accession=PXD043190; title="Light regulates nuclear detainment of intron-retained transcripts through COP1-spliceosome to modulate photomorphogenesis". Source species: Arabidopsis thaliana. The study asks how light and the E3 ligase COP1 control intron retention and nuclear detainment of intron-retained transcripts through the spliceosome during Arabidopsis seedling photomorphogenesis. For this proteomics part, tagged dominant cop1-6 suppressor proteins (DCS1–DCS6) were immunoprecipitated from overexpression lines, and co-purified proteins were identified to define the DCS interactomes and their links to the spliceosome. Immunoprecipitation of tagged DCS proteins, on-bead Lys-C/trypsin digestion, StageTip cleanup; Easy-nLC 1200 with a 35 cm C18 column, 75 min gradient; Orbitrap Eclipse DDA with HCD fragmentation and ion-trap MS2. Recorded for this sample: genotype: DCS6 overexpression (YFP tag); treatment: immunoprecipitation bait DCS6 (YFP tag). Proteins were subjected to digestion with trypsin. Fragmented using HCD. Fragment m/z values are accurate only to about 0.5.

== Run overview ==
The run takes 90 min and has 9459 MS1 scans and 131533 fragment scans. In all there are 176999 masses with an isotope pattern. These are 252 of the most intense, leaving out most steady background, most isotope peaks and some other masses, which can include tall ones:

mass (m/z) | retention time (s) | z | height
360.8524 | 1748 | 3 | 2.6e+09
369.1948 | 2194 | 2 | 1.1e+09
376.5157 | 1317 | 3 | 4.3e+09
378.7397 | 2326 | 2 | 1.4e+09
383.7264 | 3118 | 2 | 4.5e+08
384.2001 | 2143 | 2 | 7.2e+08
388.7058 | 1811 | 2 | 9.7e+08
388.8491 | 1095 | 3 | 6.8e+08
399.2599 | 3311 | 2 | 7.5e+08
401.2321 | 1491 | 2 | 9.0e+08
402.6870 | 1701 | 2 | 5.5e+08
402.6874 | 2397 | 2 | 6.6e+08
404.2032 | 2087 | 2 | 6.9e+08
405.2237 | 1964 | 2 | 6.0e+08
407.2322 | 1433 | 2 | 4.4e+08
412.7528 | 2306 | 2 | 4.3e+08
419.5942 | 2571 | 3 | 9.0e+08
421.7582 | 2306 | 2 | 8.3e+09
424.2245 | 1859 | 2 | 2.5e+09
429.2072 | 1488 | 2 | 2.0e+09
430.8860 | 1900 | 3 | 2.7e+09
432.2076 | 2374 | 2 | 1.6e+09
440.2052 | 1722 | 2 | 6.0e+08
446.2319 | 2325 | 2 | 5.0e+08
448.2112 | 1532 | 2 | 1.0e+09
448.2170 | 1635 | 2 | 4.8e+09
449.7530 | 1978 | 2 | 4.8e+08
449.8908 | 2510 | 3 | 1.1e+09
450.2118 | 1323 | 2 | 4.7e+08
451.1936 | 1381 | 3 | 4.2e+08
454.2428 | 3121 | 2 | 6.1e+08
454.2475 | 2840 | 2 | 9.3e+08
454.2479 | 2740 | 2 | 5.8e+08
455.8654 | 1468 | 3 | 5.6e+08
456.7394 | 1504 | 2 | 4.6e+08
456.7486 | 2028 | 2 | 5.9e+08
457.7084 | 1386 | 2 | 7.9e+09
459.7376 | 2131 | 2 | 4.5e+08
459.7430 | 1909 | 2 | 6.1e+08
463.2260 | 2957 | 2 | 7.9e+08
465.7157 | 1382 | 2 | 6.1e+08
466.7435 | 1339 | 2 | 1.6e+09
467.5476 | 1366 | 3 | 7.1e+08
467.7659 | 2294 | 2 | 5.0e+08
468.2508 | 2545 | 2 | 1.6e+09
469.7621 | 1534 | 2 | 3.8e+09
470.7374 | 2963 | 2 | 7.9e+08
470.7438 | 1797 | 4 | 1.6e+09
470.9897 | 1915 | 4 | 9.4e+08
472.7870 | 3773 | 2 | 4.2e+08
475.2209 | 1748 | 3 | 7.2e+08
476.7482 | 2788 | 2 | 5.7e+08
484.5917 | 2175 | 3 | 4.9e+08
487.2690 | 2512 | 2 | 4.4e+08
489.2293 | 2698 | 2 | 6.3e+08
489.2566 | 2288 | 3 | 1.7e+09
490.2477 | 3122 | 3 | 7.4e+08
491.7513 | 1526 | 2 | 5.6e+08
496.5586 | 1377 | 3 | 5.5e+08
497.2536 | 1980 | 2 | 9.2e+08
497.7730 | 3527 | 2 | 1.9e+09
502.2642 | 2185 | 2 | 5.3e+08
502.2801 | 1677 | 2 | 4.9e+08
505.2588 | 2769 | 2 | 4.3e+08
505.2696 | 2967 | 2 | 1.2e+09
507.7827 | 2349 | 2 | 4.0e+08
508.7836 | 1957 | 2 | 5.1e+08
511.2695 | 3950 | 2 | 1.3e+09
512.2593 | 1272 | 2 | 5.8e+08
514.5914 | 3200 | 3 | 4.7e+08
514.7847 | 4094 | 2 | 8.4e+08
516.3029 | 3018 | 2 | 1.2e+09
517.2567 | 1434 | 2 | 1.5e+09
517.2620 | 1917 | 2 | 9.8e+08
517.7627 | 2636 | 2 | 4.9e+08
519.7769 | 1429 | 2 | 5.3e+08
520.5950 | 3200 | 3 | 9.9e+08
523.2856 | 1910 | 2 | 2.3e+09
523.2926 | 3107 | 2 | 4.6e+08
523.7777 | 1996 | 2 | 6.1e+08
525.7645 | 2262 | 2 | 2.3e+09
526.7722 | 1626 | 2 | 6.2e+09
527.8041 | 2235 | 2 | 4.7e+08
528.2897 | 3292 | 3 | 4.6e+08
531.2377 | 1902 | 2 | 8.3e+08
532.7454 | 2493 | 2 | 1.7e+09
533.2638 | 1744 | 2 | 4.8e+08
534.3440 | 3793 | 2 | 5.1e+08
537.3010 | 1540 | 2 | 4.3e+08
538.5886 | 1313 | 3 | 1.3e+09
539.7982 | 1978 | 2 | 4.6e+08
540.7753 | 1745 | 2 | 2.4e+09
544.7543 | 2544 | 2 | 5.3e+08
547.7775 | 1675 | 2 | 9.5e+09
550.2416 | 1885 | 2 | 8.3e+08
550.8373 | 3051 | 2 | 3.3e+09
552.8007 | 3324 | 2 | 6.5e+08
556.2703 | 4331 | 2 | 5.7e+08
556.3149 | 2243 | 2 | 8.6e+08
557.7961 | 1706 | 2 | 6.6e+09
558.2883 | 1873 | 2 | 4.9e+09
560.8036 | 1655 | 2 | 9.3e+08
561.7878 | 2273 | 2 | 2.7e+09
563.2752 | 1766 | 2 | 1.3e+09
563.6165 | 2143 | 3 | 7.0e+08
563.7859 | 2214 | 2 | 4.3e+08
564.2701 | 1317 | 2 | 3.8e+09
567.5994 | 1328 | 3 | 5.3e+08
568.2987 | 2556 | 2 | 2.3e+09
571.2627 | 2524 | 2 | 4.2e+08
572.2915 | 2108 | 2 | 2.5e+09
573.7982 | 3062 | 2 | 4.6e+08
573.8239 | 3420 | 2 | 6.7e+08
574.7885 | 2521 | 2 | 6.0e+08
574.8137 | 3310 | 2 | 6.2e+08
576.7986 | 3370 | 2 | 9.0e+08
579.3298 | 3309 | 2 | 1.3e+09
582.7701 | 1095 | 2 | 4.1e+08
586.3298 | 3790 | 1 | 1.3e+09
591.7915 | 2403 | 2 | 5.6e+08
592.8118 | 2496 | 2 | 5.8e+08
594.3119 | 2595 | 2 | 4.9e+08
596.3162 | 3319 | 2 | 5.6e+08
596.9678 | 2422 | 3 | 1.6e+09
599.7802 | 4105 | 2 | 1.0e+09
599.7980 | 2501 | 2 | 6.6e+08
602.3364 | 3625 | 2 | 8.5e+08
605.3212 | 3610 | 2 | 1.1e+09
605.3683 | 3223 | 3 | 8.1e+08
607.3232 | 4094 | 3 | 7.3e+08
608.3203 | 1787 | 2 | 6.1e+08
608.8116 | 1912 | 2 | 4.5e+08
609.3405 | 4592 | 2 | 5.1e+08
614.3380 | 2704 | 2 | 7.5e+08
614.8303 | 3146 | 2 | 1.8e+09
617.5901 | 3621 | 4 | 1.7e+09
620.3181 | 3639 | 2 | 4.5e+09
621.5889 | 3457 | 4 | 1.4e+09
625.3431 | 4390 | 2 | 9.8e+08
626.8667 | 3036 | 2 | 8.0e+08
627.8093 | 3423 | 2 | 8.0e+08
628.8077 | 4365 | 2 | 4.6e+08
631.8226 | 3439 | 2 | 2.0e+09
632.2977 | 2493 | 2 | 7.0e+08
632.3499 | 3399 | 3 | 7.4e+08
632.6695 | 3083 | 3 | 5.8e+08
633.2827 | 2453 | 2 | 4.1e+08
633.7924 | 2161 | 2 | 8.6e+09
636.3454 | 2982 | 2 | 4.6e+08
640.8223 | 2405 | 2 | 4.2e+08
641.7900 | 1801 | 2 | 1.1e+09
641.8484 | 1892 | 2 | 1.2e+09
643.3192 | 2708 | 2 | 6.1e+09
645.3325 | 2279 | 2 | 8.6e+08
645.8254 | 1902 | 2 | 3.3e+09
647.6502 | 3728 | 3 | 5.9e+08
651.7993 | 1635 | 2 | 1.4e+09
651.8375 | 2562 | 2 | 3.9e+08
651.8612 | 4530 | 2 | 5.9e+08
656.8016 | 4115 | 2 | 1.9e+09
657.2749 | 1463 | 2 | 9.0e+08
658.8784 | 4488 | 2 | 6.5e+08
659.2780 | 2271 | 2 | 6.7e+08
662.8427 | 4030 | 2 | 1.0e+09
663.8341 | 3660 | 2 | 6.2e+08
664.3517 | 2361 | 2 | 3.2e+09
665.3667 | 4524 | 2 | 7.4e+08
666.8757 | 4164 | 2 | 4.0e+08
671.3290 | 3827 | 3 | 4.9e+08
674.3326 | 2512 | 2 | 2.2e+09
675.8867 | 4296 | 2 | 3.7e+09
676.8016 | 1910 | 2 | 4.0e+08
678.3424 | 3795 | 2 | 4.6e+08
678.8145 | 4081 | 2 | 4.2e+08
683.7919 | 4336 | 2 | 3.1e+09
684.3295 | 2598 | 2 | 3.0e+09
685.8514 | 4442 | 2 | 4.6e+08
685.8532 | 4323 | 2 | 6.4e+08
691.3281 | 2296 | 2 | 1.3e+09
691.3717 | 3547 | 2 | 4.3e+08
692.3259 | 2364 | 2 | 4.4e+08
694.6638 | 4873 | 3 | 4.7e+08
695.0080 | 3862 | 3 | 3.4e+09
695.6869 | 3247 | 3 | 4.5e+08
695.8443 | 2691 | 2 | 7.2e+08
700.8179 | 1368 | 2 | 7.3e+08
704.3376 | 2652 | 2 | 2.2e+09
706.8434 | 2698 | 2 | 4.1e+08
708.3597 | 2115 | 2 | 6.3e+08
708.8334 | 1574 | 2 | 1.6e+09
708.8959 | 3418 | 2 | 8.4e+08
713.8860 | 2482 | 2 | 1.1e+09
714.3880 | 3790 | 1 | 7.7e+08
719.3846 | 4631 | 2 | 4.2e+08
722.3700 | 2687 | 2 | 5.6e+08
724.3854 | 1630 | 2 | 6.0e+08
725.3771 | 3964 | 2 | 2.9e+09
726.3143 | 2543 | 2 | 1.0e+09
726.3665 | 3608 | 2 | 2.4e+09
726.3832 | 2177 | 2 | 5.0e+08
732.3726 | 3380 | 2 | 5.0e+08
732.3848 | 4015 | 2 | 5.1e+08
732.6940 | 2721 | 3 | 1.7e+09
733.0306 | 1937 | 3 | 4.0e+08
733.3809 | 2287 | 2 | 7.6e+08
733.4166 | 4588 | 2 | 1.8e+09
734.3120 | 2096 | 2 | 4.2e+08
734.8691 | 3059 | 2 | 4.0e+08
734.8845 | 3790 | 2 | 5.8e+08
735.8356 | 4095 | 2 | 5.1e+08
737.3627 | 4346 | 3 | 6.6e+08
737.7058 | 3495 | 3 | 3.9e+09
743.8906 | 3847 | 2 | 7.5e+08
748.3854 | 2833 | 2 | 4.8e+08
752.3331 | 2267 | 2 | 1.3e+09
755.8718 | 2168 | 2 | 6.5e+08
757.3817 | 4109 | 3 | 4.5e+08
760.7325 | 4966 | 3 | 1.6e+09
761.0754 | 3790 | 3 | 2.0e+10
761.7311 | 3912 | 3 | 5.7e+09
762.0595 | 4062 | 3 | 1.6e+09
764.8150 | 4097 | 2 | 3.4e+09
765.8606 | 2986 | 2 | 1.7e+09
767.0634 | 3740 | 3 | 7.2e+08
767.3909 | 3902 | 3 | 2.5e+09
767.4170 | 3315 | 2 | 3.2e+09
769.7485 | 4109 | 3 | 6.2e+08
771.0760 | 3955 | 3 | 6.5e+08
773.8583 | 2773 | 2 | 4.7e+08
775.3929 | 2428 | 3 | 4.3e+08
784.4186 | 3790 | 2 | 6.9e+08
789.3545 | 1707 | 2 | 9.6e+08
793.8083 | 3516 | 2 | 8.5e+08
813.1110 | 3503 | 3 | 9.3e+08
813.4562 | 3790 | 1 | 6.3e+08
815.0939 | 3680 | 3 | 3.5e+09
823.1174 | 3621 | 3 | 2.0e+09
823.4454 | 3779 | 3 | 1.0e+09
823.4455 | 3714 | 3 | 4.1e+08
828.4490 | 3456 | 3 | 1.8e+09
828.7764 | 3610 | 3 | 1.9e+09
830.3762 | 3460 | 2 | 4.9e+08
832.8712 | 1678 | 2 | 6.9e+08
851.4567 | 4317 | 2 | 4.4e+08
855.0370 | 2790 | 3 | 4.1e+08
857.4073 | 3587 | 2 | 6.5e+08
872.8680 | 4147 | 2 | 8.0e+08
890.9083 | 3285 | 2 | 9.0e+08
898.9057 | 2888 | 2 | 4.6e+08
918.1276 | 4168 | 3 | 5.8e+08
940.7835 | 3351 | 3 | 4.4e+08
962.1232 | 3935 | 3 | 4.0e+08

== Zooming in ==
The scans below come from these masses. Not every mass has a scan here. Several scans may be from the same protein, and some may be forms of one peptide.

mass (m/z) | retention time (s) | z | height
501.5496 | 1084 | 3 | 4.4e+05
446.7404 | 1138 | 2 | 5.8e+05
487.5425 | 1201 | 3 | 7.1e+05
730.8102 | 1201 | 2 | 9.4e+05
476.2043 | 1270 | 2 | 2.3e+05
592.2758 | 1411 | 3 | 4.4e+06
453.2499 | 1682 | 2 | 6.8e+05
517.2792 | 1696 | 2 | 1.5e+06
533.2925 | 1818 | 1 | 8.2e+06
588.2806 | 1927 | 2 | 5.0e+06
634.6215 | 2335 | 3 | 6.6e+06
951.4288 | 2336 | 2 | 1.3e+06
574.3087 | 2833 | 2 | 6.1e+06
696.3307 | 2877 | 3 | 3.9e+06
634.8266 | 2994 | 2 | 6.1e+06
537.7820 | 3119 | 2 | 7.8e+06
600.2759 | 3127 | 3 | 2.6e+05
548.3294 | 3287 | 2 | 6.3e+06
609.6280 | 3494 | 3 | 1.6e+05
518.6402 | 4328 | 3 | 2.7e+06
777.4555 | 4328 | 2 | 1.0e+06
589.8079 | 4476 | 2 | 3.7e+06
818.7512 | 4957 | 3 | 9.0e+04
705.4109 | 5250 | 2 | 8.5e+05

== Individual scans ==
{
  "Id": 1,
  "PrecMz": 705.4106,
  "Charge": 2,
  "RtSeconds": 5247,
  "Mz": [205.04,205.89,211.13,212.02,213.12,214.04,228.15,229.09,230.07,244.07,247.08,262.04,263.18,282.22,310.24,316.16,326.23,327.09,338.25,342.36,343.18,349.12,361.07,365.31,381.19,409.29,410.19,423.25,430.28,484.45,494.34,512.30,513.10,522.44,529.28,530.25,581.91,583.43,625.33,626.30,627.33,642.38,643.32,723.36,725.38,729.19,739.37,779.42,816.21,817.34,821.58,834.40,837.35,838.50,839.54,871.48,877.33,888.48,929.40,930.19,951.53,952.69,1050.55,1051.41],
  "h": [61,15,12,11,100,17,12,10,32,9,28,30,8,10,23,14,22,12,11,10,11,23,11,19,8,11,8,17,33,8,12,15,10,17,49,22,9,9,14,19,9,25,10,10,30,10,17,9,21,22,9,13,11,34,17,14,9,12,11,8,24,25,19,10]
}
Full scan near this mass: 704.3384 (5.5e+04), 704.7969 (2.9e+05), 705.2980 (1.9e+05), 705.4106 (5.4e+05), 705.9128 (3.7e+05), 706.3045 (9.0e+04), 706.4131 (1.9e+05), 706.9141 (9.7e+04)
Best candidate: IVLPVPAFNVINGG (confidence 0.99)
Protein: Bifunctional enolase 2/transcriptional activator (ENO2, P25696)
Ions assigned: 247.08 = y3, 888.48 = y9, 213.12 = b2, 326.23 = b3, 423.25 = b4, 522.44 = b5, 951.53 = b9, 1050.55 = b10, 230.07 = y3-NH3, 494.34 = a5, 1051.41 = b10 13C

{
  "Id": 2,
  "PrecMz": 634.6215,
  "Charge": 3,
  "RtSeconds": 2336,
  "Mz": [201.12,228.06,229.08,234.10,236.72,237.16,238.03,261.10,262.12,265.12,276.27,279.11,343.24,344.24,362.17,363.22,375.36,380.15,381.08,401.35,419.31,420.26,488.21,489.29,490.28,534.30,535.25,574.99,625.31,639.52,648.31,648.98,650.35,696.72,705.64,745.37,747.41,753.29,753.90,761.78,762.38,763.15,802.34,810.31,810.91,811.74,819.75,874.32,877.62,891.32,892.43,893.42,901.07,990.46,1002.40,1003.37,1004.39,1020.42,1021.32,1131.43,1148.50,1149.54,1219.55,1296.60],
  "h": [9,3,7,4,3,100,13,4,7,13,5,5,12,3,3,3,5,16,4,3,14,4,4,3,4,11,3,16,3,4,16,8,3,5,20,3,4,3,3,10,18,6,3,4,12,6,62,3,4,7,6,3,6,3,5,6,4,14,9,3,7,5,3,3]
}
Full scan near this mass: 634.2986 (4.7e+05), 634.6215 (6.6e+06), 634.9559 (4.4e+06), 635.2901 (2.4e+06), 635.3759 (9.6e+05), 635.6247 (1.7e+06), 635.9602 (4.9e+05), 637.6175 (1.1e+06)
Best candidate: TYDLNFKEENNN(+0.98)GSQK (confidence 0.90); or TYDLNFKEENNNGSQ(+0.98)K (confidence 0.10)
Protein: Bifunctional enolase 2/transcriptional activator (ENO2, P25696)
Ions assigned for the leading candidate: 419.31 = y4, 534.30 = y5, 648.31 = y6, 762.38 = y7, 891.32 = y8, 1020.42 = y9, 1148.50 = y10, 574.99 = y10++, 705.64 = y12++, 819.75 = y14++, 901.07 = y15++, 265.12 = b2, 380.15 = b3, 745.37 = y7-NH3, 874.32 = y8-NH3, 1002.40 = y9-H2O, 1003.37 = y9-NH3, 237.16 = a2, 761.78 = y13++ or b13-H2O++, 381.08 = b3 13C, 420.26 = y4 13C, 535.25 = y5 13C, 1004.39 = y9-NH3 13C, 1021.32 = y9 13C, 1149.54 = y10 13C

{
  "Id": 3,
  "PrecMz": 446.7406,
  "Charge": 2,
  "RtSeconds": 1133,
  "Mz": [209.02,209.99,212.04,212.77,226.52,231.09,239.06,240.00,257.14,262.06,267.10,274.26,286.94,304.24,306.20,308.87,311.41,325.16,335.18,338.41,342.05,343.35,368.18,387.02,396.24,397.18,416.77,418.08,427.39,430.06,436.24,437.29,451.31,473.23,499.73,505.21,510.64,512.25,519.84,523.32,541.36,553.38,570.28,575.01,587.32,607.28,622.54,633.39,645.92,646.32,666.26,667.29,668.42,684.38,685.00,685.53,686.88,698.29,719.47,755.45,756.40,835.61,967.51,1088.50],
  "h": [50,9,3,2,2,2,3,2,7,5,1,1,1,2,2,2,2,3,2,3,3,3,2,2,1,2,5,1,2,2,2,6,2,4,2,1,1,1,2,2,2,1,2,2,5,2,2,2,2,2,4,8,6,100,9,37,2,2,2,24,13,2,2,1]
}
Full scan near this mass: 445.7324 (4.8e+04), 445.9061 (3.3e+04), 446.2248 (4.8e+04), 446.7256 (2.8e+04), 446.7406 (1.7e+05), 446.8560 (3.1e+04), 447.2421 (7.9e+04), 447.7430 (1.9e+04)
Best candidate: HAPNLANR (confidence 0.99)
Protein: Protein TIC 55, chloroplastic (TIC55, Q9SK50)
Ions assigned: 473.23 = y4, 684.38 = y6, 755.45 = y7, 209.02 = b2, 667.29 = y6-NH3, 756.40 = y7 13C

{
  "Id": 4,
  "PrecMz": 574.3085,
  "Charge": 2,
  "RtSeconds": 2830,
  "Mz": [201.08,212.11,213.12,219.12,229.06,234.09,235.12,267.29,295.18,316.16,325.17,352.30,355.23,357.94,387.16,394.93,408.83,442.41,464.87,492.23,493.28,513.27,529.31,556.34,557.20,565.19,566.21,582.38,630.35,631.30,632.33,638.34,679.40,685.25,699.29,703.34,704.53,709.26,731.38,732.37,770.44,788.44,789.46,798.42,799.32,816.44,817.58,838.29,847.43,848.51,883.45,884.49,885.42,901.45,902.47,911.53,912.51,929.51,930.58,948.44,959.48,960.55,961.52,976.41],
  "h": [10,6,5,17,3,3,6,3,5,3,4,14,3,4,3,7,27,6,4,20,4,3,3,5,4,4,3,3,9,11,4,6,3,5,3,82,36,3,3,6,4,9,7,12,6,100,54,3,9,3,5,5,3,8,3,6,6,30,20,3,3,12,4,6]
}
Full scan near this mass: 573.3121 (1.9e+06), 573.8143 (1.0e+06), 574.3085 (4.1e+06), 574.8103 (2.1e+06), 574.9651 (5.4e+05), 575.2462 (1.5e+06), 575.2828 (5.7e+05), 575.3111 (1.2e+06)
Best candidate: HPDAAPNLIVT (confidence 0.99)
Protein: Protoporphyrinogen oxidase 1, chloroplastic (PPOX1, P55826)
Ions assigned: 219.12 = y2, 235.12 = b2, 492.23 = b5, 703.34 = b7, 352.30 = b7++, 816.44 = b8, 408.83 = b8++, 929.51 = b9, 201.08 = y2-H2O, 638.34 = y6-H2O, 685.25 = b7-H2O, 911.53 = b9-H2O, 788.44 = a8, 901.45 = a9, 798.42 = y8 or b8-H2O, 493.28 = b5 13C, 704.53 = b7 13C, 817.58 = b8 13C, 930.58 = b9 13C

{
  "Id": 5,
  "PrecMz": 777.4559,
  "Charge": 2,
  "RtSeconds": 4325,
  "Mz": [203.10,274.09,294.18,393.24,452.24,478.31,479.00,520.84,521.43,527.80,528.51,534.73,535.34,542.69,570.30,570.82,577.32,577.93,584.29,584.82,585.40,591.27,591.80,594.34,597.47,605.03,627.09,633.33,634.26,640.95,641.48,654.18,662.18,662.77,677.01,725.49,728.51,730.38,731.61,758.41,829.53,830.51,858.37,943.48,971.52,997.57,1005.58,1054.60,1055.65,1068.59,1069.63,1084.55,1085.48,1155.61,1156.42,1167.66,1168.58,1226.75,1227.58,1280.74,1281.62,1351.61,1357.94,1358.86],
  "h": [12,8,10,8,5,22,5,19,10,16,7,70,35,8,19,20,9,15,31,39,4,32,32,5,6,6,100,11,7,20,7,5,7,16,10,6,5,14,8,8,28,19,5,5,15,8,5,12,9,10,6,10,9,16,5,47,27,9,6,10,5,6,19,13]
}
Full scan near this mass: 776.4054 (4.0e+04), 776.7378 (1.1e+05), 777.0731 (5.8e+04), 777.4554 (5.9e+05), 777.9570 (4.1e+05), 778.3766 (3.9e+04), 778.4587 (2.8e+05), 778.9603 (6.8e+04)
Best candidate: VPPVVEHAPAGLIAAL (confidence 0.99)
Protein: Protein TIC 55, chloroplastic (TIC55, Q9SK50)
Ions assigned: 203.10 = y2, 274.09 = y3, 725.49 = y8, 1357.94 = y14, 294.18 = b3, 393.24 = b4, 758.41 = b7, 829.53 = b8, 997.57 = b10, 1054.60 = b11, 527.80 = b11++, 1167.66 = b12, 584.82 = b12++, 1280.74 = b13, 640.95 = b13++, 1351.61 = b14, 730.38 = a7, 830.51 = b8 13C, 1055.65 = b11 13C, 1168.58 = b12 13C, 1281.62 = b13 13C, 1358.86 = y14 13C

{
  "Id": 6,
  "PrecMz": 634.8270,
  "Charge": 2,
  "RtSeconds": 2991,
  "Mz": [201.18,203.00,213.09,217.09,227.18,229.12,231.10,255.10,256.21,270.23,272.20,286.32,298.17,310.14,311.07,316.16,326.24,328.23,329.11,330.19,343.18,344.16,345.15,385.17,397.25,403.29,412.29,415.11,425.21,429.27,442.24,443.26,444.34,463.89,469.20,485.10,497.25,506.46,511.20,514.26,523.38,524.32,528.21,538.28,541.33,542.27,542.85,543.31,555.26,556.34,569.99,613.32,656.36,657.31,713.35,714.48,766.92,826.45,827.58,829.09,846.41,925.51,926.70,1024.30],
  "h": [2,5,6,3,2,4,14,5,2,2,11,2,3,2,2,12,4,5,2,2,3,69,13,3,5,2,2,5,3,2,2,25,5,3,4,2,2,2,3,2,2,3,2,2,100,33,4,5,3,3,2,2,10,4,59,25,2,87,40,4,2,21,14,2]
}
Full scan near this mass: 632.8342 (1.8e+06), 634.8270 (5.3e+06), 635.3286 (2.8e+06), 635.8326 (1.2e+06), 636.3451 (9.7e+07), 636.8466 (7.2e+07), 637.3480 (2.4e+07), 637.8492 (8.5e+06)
Best candidate: DDLVLGDPTAPR (confidence 0.99)
Protein: Protoporphyrinogen oxidase 1, chloroplastic (PPOX1, P55826)
Ions assigned: 272.20 = y2, 343.18 = y3, 541.33 = y5, 656.36 = y6, 713.35 = y7, 826.45 = y8, 925.51 = y9, 231.10 = b2, 344.16 = b3, 443.26 = b4, 556.34 = b5, 613.32 = b6, 255.10 = y2-NH3, 524.32 = y5-NH3, 213.09 = b2-H2O, 425.21 = b4-H2O, 538.28 = b5-H2O, 203.00 = a2, 316.16 = a3, 542.27 = y5 13C, 657.31 = y6 13C, 714.48 = y7 13C, 827.58 = y8 13C, 926.70 = y9 13C

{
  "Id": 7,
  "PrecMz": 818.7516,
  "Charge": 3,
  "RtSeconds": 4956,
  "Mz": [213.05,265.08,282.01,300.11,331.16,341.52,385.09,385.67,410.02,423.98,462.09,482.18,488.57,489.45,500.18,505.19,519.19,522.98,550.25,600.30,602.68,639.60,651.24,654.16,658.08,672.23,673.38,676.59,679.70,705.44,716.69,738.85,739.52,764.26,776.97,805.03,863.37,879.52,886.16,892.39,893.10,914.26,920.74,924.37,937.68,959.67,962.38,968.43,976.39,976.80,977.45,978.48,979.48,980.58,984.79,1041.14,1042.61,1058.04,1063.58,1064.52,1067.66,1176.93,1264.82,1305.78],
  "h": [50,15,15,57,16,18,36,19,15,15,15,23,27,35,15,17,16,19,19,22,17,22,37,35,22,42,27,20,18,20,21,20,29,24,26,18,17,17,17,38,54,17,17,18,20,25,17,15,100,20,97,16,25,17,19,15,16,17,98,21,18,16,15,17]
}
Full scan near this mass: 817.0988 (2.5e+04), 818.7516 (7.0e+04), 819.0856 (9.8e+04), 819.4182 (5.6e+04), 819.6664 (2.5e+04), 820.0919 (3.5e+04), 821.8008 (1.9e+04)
Best candidate: IVQDDTPPIPDSLSPDITDFLR (confidence 0.99)
Protein: MAP3K epsilon protein kinase 2 (MAP3KE2, Q9SFB6)
Ions assigned: 550.25 = y4, 651.24 = y5, 764.26 = y6, 976.39 = y8, 1063.58 = y9, 738.85 = y13++, 892.39 = y16++, 213.05 = b2, 672.23 = b6, 385.09 = b7++, 979.48 = b9, 654.16 = b6-H2O, 962.38 = b9-NH3, 980.58 = b9 13C, 1064.52 = y9 13C

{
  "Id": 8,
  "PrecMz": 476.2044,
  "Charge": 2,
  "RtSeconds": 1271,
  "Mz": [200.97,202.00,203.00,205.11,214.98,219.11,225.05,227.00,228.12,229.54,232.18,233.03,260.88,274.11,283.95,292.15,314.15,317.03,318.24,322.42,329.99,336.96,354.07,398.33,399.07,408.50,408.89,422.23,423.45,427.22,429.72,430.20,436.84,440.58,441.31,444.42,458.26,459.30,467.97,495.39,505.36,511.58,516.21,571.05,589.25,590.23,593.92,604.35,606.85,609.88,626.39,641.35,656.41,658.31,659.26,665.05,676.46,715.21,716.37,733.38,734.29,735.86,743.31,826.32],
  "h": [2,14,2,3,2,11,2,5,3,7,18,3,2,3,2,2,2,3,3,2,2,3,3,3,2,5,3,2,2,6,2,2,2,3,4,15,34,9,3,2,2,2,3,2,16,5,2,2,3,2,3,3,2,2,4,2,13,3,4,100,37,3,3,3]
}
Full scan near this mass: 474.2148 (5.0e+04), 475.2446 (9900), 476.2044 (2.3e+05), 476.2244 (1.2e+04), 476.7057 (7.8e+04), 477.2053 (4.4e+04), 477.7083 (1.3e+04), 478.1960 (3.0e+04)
Best candidate: AM(+15.99)GSMPEGR (confidence 0.99)
Protein: Extra-large guanine nucleotide-binding protein 3 (XLG3, Q9C516) (or a close relative)
Ions assigned: 232.18 = y2, 458.26 = y4, 589.25 = y5, 676.46 = y6, 733.38 = y7, 219.11 = b2, 658.31 = y6-H2O, 716.37 = y7-NH3, 459.30 = y4 13C, 590.23 = y5 13C, 734.29 = y7 13C

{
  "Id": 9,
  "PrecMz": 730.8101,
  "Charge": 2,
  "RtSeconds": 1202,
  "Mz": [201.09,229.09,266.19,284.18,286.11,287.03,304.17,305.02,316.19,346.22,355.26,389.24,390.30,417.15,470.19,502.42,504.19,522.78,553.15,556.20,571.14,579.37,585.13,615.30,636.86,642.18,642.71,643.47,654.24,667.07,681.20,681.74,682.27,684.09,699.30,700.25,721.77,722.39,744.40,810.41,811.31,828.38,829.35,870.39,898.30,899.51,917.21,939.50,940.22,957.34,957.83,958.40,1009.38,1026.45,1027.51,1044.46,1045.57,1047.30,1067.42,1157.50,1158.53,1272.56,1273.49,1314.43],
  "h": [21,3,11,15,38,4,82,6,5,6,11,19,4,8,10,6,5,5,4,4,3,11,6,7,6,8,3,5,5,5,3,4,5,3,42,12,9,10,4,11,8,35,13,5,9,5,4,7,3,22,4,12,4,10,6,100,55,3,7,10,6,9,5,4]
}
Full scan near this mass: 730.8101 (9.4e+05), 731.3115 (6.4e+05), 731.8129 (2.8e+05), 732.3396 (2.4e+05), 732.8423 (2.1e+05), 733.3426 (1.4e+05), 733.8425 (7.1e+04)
Best candidate: TSDISEEGGDDAHK (confidence 0.99)
Protein: phosphoenolpyruvate carboxylase (AT9943_LOCUS9249, A0A7G2EJX0)
Ions assigned: 284.18 = y2, 355.26 = y3, 470.19 = y4, 585.13 = y5, 642.18 = y6, 699.30 = y7, 828.38 = y8, 957.34 = y9, 1044.46 = y10, 522.78 = y10++, 1157.50 = y11, 579.37 = y11++, 1272.56 = y12, 636.86 = y12++, 304.17 = b3, 417.15 = b4, 504.19 = b5, 1314.43 = b13, 266.19 = y2-H2O, 682.27 = y7-NH3, 810.41 = y8-H2O, 939.50 = y9-H2O, 1026.45 = y10-H2O, 286.11 = b3-H2O, 615.30 = b6-H2O, 744.40 = b7-H2O, 389.24 = a4, 721.77 = precursor-H2O++, 700.25 = y7 13C, 829.35 = y8 13C, 1027.51 = y10-H2O 13C, 1045.57 = y10 13C, 1158.53 = y11 13C, 1273.49 = y12 13C

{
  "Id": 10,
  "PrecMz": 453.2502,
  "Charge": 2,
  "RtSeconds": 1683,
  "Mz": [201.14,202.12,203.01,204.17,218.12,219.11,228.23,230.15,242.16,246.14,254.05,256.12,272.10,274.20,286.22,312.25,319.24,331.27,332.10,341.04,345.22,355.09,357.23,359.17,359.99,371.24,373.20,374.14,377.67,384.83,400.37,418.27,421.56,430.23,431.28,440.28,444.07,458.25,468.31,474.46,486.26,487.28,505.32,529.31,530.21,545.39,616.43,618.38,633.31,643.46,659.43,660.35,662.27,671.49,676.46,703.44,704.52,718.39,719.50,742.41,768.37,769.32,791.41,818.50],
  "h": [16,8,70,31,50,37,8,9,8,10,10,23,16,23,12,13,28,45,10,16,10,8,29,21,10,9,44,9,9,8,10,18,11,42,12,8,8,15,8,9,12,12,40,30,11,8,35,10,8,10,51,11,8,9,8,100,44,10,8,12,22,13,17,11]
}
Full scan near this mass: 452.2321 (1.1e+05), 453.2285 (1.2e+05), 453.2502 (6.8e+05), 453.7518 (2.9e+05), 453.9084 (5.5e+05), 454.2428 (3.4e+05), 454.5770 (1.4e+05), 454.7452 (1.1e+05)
Best candidate: SDSSVVIAK (confidence 0.99)
Protein: Protein disulfide isomerase-like 1-1 (PDIL1-1, Q9XI01)
Ions assigned: 218.12 = y2, 331.27 = y3, 430.23 = y4, 529.31 = y5, 616.43 = y6, 703.44 = y7, 818.50 = y8, 203.01 = b2, 201.14 = y2-NH3, 272.10 = b3-H2O, 359.17 = b4-H2O, 458.25 = b5-H2O, 431.28 = y4 13C, 530.21 = y5 13C, 704.52 = y7 13C

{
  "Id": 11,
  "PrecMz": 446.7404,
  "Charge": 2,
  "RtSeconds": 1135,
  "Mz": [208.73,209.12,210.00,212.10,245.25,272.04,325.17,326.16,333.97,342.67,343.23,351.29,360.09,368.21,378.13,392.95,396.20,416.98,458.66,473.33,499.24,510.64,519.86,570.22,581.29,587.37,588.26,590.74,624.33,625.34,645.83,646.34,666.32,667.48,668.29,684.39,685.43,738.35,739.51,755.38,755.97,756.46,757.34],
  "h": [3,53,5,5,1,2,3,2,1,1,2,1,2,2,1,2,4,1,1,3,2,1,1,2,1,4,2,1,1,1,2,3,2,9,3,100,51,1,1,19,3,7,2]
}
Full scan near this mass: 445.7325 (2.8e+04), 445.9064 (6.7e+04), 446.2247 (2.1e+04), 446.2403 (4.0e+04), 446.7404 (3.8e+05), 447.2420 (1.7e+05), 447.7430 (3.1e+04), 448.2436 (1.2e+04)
Same precursor as scan 3 and at about the same time. Shared peaks include scan 3's b2, y4, y6 and y7.
Best candidate: HAPNLANR (confidence 0.99)
Protein: Protein TIC 55, chloroplastic (TIC55, Q9SK50)
Ions assigned: 360.09 = y3, 473.33 = y4, 684.39 = y6, 755.38 = y7, 209.12 = b2, 570.22 = y5-NH3, 667.48 = y6-NH3, 668.29 = y6-NH3 13C, 685.43 = y6 13C

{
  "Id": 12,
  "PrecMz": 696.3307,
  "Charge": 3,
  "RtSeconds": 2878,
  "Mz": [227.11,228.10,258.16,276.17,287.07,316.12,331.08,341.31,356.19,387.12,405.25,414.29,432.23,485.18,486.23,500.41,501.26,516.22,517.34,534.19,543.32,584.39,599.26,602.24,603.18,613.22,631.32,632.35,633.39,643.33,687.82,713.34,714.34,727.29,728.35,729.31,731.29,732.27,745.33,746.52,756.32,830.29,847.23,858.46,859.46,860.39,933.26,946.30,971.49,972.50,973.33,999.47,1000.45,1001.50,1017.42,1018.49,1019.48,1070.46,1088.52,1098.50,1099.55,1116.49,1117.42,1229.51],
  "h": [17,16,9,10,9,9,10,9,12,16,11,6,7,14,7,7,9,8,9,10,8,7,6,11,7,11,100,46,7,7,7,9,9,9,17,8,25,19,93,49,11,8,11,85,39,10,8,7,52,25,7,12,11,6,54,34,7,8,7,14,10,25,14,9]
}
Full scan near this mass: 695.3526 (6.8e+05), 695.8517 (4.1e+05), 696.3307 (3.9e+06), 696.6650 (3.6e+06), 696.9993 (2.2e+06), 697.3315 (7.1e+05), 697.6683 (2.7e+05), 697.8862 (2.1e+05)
Best candidate: AVSDQTEGGGDVLLNPEEEK (confidence 0.99)
Protein: Protein TIC 55, chloroplastic (TIC55, Q9SK50)
Ions assigned: 276.17 = y2, 405.25 = y3, 534.19 = y4, 631.32 = y5, 316.12 = y5++, 745.33 = y6, 858.46 = y7, 971.49 = y8, 1070.46 = y9, 258.16 = b3, 501.26 = b5, 602.24 = b6, 731.29 = b7, 1017.42 = b11, 1116.49 = b12, 1229.51 = b13, 387.12 = y3-H2O, 516.22 = y4-H2O, 727.29 = y6-H2O, 728.35 = y6-NH3, 713.34 = b7-H2O, 500.41 = b11-H2O++, 1098.50 = b12-H2O, 999.47 = y19-H2O++ or b11-H2O, 632.35 = y5 13C, 729.31 = y6-NH3 13C, 746.52 = y6 13C, 859.46 = y7 13C, 972.50 = y8 13C, 1018.49 = b11 13C, 1099.55 = b12-H2O 13C, 1117.42 = b12 13C

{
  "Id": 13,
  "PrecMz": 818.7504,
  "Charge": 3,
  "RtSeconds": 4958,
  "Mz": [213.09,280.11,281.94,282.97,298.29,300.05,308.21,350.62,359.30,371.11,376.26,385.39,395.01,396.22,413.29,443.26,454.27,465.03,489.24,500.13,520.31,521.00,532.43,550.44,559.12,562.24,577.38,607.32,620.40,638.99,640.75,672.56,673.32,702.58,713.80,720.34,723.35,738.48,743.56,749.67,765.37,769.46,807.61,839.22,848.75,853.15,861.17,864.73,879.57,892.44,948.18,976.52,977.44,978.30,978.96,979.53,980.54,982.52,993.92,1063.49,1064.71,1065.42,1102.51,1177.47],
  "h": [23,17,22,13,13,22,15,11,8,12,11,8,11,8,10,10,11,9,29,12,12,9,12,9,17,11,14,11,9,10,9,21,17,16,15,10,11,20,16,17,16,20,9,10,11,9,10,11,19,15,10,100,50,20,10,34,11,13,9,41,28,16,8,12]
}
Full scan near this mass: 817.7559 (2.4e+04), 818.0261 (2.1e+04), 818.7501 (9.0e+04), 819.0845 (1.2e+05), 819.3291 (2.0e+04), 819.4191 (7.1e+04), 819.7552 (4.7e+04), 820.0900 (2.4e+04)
The same precursor as scan 7 and at about the same time. Shared peaks include that scan's b2, b9, y4, y8, y9, y13++ and y16++.
Best candidate: IVQDDTPPIPDSLSPDITDFLR (confidence 0.90)
Protein: MAP3K epsilon protein kinase 2 (MAP3KE2, Q9SFB6)
Ions assigned: 550.44 = y4, 879.57 = y7, 976.52 = y8, 1063.49 = y9, 738.48 = y13++, 892.44 = y16++, 213.09 = b2, 769.46 = b7, 979.53 = b9, 532.43 = y9++ or y4-H2O, 977.44 = y8 13C, 980.54 = b9 13C

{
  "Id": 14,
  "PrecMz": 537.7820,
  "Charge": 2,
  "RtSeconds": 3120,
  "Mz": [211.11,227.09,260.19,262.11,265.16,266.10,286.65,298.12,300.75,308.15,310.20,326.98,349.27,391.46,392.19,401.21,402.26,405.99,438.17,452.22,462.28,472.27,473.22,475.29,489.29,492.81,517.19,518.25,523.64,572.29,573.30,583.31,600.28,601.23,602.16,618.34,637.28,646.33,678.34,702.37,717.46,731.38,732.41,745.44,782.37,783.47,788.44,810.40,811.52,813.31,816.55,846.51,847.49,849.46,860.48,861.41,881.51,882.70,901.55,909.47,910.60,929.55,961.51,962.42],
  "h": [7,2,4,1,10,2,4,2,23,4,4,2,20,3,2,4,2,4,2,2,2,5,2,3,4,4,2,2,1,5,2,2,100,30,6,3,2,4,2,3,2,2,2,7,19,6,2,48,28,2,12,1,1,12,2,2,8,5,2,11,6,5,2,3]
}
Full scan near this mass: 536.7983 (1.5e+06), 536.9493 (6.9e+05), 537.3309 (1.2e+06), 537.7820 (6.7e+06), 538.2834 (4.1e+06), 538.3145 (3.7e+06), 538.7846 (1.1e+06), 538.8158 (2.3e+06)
Best candidate: REDAQPLVF (confidence 0.99)
Protein: Protein TIC 55, chloroplastic (TIC55, Q9SK50)
Ions assigned: 265.16 = y2, 475.29 = y4, 401.21 = b3, 472.27 = b4, 600.28 = b5, 300.75 = b5++, 349.27 = b6++, 810.40 = b7, 909.47 = b8, 583.31 = b5-NH3, 572.29 = a5, 782.37 = a7, 881.51 = a8, 473.22 = b4 13C, 601.23 = b5 13C, 811.52 = b7 13C, 910.60 = b8 13C

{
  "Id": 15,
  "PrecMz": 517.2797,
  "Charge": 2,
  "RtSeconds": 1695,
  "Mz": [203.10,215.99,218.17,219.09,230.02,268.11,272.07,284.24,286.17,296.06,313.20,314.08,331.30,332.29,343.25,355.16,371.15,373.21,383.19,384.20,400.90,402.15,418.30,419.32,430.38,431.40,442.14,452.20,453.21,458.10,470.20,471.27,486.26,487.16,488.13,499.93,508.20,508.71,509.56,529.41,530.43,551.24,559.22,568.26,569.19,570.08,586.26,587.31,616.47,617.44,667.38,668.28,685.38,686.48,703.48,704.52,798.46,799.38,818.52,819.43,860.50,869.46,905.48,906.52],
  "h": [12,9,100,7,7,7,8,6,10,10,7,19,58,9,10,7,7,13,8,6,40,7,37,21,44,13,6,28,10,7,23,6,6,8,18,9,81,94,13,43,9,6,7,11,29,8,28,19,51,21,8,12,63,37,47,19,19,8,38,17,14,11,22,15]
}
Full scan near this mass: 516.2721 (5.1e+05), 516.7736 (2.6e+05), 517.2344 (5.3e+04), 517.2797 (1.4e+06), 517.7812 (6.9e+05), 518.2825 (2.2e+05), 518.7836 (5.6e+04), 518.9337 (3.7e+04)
Relative to scan 10, this peptide measures about 128.06 Da heavier. Shared peaks include that scan's y2, y3, y4, y5, y6, y7 and y8.
Best candidate: QSDSSVVIAK (confidence 0.99)
Protein: Protein disulfide isomerase-like 1-1 (PDIL1-1, Q9XI01)
Ions assigned: 218.17 = y2, 331.30 = y3, 430.38 = y4, 529.41 = y5, 616.47 = y6, 703.48 = y7, 818.52 = y8, 905.48 = y9, 418.30 = b4, 313.20 = b3-H2O, 314.08 = b3-NH3, 487.16 = b5-H2O, 488.13 = b5-NH3, 586.26 = b6-H2O, 685.38 = b7-H2O, 798.46 = b8-H2O, 869.46 = b9-H2O, 508.71 = precursor-H2O++, 431.40 = y4 13C, 530.43 = y5 13C, 617.44 = y6 13C, 686.48 = b7-H2O 13C, 704.52 = y7 13C, 799.38 = b8-H2O 13C, 819.43 = y8 13C, 906.52 = y9 13C

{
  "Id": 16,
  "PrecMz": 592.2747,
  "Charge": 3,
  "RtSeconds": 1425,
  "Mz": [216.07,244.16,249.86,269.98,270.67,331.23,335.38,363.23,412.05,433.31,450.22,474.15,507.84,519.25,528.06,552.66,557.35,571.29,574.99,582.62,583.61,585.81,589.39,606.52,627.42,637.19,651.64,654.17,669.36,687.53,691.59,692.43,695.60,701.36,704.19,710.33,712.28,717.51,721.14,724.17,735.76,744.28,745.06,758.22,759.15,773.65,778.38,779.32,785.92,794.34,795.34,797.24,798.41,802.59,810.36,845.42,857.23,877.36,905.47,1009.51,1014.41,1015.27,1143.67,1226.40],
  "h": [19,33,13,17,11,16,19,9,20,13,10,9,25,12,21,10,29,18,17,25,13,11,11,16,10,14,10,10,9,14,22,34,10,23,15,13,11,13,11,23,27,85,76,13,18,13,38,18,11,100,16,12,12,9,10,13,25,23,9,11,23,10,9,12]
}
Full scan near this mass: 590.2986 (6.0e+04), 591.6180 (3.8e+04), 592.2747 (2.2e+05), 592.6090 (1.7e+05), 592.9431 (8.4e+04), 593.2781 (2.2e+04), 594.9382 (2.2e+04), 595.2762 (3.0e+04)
Best candidate: STVSQEEHVSGDTSSPK (confidence 0.99)
Protein: Brefeldin A-inhibited guanine nucleotide-exchange protein 5 (BIG5, F4IXW2)
Ions assigned: 244.16 = y2, 331.23 = y3, 519.25 = y5, 778.38 = y8, 877.36 = y9, 1014.41 = y10, 507.84 = y10++, 1143.67 = y11, 637.19 = y12++, 744.28 = y14++, 794.34 = y15++, 571.29 = b11++, 779.32 = y8 13C, 1015.27 = y10 13C

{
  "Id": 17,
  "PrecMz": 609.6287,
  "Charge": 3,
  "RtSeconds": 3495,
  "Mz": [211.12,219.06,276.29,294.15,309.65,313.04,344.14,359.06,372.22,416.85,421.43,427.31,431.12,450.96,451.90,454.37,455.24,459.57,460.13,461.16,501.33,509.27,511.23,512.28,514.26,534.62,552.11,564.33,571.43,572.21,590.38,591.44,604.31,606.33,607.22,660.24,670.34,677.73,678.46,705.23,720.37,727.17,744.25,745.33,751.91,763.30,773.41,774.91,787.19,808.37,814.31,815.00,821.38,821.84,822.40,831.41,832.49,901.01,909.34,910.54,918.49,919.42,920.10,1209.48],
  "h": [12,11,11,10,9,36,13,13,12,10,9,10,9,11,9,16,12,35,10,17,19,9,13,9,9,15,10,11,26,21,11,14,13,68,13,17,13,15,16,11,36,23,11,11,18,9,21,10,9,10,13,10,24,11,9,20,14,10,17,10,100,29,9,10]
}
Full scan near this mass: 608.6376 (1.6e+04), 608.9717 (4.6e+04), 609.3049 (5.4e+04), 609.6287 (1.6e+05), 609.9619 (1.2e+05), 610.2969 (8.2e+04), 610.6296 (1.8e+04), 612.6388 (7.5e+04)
Best candidate: FAADNVSGFPTNPSQFK (confidence 0.99)
Protein: Probable acyl-CoA dehydrogenase IBR3 (IBR3, Q8RWZ3)
Ions assigned: 294.15 = y2, 509.27 = y4, 606.33 = y5, 720.37 = y6, 821.38 = y7, 918.49 = y8, 459.57 = y8++, 219.06 = b2, 705.23 = b7, 909.34 = b9, 607.22 = y5 13C, 919.42 = y8 13C

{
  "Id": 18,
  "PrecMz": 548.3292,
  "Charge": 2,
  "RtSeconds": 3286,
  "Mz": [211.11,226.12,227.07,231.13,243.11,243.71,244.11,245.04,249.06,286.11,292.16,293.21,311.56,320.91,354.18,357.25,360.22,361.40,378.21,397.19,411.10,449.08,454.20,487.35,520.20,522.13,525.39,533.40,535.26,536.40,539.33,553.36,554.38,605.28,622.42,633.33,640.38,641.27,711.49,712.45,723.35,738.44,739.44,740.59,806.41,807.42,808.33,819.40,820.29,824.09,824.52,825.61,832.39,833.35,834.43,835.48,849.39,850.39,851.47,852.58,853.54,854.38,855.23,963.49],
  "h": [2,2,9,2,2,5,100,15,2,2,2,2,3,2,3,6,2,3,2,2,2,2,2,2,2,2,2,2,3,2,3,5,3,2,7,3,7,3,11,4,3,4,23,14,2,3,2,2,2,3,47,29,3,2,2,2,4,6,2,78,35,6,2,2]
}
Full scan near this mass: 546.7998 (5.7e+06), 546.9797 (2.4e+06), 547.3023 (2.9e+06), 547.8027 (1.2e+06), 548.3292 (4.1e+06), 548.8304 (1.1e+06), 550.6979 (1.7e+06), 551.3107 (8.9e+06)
Best candidate: RSPLVSVLPQ (confidence 0.99)
Protein: Protein TIC 55, chloroplastic (TIC55, Q9SK50)
Ions assigned: 357.25 = y3, 852.58 = y8, 553.36 = b5, 640.38 = b6, 739.44 = b7, 738.44 = y7-NH3, 535.26 = b5-H2O, 622.42 = b6-H2O, 711.49 = a7, 824.52 = a8, 227.07 = b2-NH3 or y2-NH3, 244.11 = y2 or b2, 539.33 = precursor-H2O++, 641.27 = b6 13C, 740.59 = b7 13C, 853.54 = y8 13C

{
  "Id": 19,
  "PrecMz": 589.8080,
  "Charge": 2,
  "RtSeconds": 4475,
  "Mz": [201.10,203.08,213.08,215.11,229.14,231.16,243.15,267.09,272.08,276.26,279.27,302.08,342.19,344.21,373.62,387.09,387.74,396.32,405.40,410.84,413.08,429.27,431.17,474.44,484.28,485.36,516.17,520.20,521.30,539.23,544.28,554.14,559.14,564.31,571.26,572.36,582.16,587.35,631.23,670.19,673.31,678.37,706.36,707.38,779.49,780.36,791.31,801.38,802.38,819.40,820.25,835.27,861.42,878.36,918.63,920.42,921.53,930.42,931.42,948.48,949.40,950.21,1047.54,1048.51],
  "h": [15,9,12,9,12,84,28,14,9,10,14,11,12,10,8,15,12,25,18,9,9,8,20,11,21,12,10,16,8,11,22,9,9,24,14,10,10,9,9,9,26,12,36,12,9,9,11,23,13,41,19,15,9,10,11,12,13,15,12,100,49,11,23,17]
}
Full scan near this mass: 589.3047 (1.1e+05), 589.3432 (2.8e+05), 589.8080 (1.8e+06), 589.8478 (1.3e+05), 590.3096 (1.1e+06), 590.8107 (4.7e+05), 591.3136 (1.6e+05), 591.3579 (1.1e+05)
Best candidate: VMIQSTNSSVL (confidence 0.99)
Protein: glycerophosphodiester phosphodiesterase (AT9943_LOCUS4816, A0A7G2E4L5) (or a close relative)
Ions assigned: 405.40 = y4, 707.38 = y7, 948.48 = y9, 344.21 = b3, 861.42 = b8, 1047.54 = b10, 213.08 = b2-H2O, 930.42 = b9-H2O, 203.08 = a2, 231.16 = y2 or b2, 949.40 = y9 13C, 1048.51 = b10 13C

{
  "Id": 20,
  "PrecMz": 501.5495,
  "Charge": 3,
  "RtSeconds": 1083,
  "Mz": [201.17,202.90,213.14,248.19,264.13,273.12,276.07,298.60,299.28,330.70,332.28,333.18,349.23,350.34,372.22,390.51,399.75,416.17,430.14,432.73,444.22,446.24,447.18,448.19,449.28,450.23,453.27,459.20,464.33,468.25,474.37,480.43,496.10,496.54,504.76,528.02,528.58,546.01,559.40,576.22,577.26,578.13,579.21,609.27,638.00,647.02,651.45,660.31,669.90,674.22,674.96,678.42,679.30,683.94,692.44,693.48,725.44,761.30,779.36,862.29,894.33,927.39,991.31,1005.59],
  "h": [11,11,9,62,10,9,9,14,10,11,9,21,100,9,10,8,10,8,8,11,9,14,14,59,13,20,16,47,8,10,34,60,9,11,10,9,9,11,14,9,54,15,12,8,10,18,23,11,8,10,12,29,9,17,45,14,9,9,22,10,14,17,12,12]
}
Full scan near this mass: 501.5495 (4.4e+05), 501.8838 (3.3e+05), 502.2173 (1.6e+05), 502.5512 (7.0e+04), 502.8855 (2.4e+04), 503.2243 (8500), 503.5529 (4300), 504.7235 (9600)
Best candidate: M(+15.99)GM(+15.99)KEDSDEVTTK (confidence 0.99)
Protein: Brefeldin A-inhibited guanine nucleotide-exchange protein 5 (BIG5, F4IXW2)
Ions assigned: 248.19 = y2, 349.23 = y3, 448.19 = y4, 577.26 = y5, 692.44 = y6, 779.36 = y7, 390.51 = y7++, 894.33 = y8, 576.22 = y10++, 678.42 = y12++, 480.43 = b4, 609.27 = b5, 350.34 = y3 13C, 449.28 = y4 13C, 578.13 = y5 13C, 693.48 = y6 13C

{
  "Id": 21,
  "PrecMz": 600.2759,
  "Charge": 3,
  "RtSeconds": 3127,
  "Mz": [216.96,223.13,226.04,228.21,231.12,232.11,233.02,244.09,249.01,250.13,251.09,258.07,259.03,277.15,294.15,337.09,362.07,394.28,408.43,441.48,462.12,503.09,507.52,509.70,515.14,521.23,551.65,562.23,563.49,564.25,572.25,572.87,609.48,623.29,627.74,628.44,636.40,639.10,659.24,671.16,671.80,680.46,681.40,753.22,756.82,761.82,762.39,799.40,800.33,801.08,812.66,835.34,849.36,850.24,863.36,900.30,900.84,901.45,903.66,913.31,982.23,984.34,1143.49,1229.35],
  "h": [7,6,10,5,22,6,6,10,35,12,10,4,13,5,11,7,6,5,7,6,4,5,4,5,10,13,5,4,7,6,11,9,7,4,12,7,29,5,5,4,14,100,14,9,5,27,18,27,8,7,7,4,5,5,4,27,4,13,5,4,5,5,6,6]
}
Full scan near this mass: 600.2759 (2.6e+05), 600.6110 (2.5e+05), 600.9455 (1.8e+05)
Best candidate: EFYSEDKTYDLNFK (confidence 0.99)
Protein: Bifunctional enolase 2/transcriptional activator (ENO2, P25696)
Ions assigned: 294.15 = y2, 521.23 = y4, 636.40 = y5, 799.40 = y6, 900.30 = y7, 515.14 = y8++, 1143.49 = y9, 572.25 = y9++, 680.46 = y11++, 761.82 = y12++, 835.34 = y13++, 627.74 = y10-H2O++, 259.03 = b2-H2O, 249.01 = a2, 671.80 = y11-NH3++ or y11-H2O++, 753.22 = b6-H2O or b12++, 800.33 = y6 13C

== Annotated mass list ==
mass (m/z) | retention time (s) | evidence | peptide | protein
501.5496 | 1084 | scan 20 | M(+15.99)GM(+15.99)KEDSDEVTTK | BIG5
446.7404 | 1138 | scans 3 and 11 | HAPNLANR | TIC55
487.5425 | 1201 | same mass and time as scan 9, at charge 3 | TSDISEEGGDDAHK | phosphoenolpyruvate carboxylase (A0A7G2EJX0)
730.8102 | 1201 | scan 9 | TSDISEEGGDDAHK | phosphoenolpyruvate carboxylase (A0A7G2EJX0)
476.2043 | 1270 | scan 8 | AM(+15.99)GSMPEGR | XLG3 (or a close relative)
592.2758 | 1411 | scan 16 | STVSQEEHVSGDTSSPK | BIG5
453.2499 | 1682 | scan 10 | SDSSVVIAK | PDIL1-1
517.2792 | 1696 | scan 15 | QSDSSVVIAK | PDIL1-1
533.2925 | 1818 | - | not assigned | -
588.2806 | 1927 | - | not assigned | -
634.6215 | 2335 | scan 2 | TYDLNFKEENNN(+0.98)GSQK (site uncertain) | ENO2
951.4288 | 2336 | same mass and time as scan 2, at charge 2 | TYDLNFKEENNN(+0.98)GSQK (site uncertain) | ENO2
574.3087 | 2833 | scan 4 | HPDAAPNLIVT | PPOX1
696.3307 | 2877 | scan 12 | AVSDQTEGGGDVLLNPEEEK | TIC55
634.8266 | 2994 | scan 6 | DDLVLGDPTAPR | PPOX1
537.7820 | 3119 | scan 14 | REDAQPLVF | TIC55
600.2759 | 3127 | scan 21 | EFYSEDKTYDLNFK | ENO2
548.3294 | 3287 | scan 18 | RSPLVSVLPQ | TIC55
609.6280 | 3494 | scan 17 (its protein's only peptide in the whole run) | FAADNVSGFPTNPSQFK | IBR3 (rests on one peptide)
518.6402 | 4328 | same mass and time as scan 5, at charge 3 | VPPVVEHAPAGLIAAL | TIC55
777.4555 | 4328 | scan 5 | VPPVVEHAPAGLIAAL | TIC55
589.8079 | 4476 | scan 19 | VMIQSTNSSVL | glycerophosphodiester phosphodiesterase (A0A7G2E4L5) (or a close relative)
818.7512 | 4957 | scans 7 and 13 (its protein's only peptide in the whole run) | IVQDDTPPIPDSLSPDITDFLR | MAP3KE2 (rests on one peptide)
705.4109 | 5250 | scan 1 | IVLPVPAFNVINGG | ENO2

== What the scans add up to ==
- Scans 1, 2 and 21: 3 peptides of Bifunctional enolase 2/transcriptional activator (ENO2, P25696). These scans cover residues 148-161 and 255-277 of its 444 residues.
- Scans 3, 5, 11, 12, 14 and 18: 5 peptides of Protein TIC 55, chloroplastic (TIC55, Q9SK50). These scans cover residues 56-75, 256-264, 340-349, 423-438 and 452-459 of its 539 residues.
- Scans 4 and 6: 2 peptides of Protoporphyrinogen oxidase 1, chloroplastic (PPOX1, P55826). These scans cover residues 79-89 and 133-144 of its 537 residues.
- Scans 10 and 15: 2 peptides of Protein disulfide isomerase-like 1-1 (PDIL1-1, Q9XI01). These scans cover residues 422-431 of its 501 residues.
- Scans 16 and 20: 2 peptides of Brefeldin A-inhibited guanine nucleotide-exchange protein 5 (BIG5, F4IXW2). These scans cover residues 244-260 and 348-360 of its 1739 residues.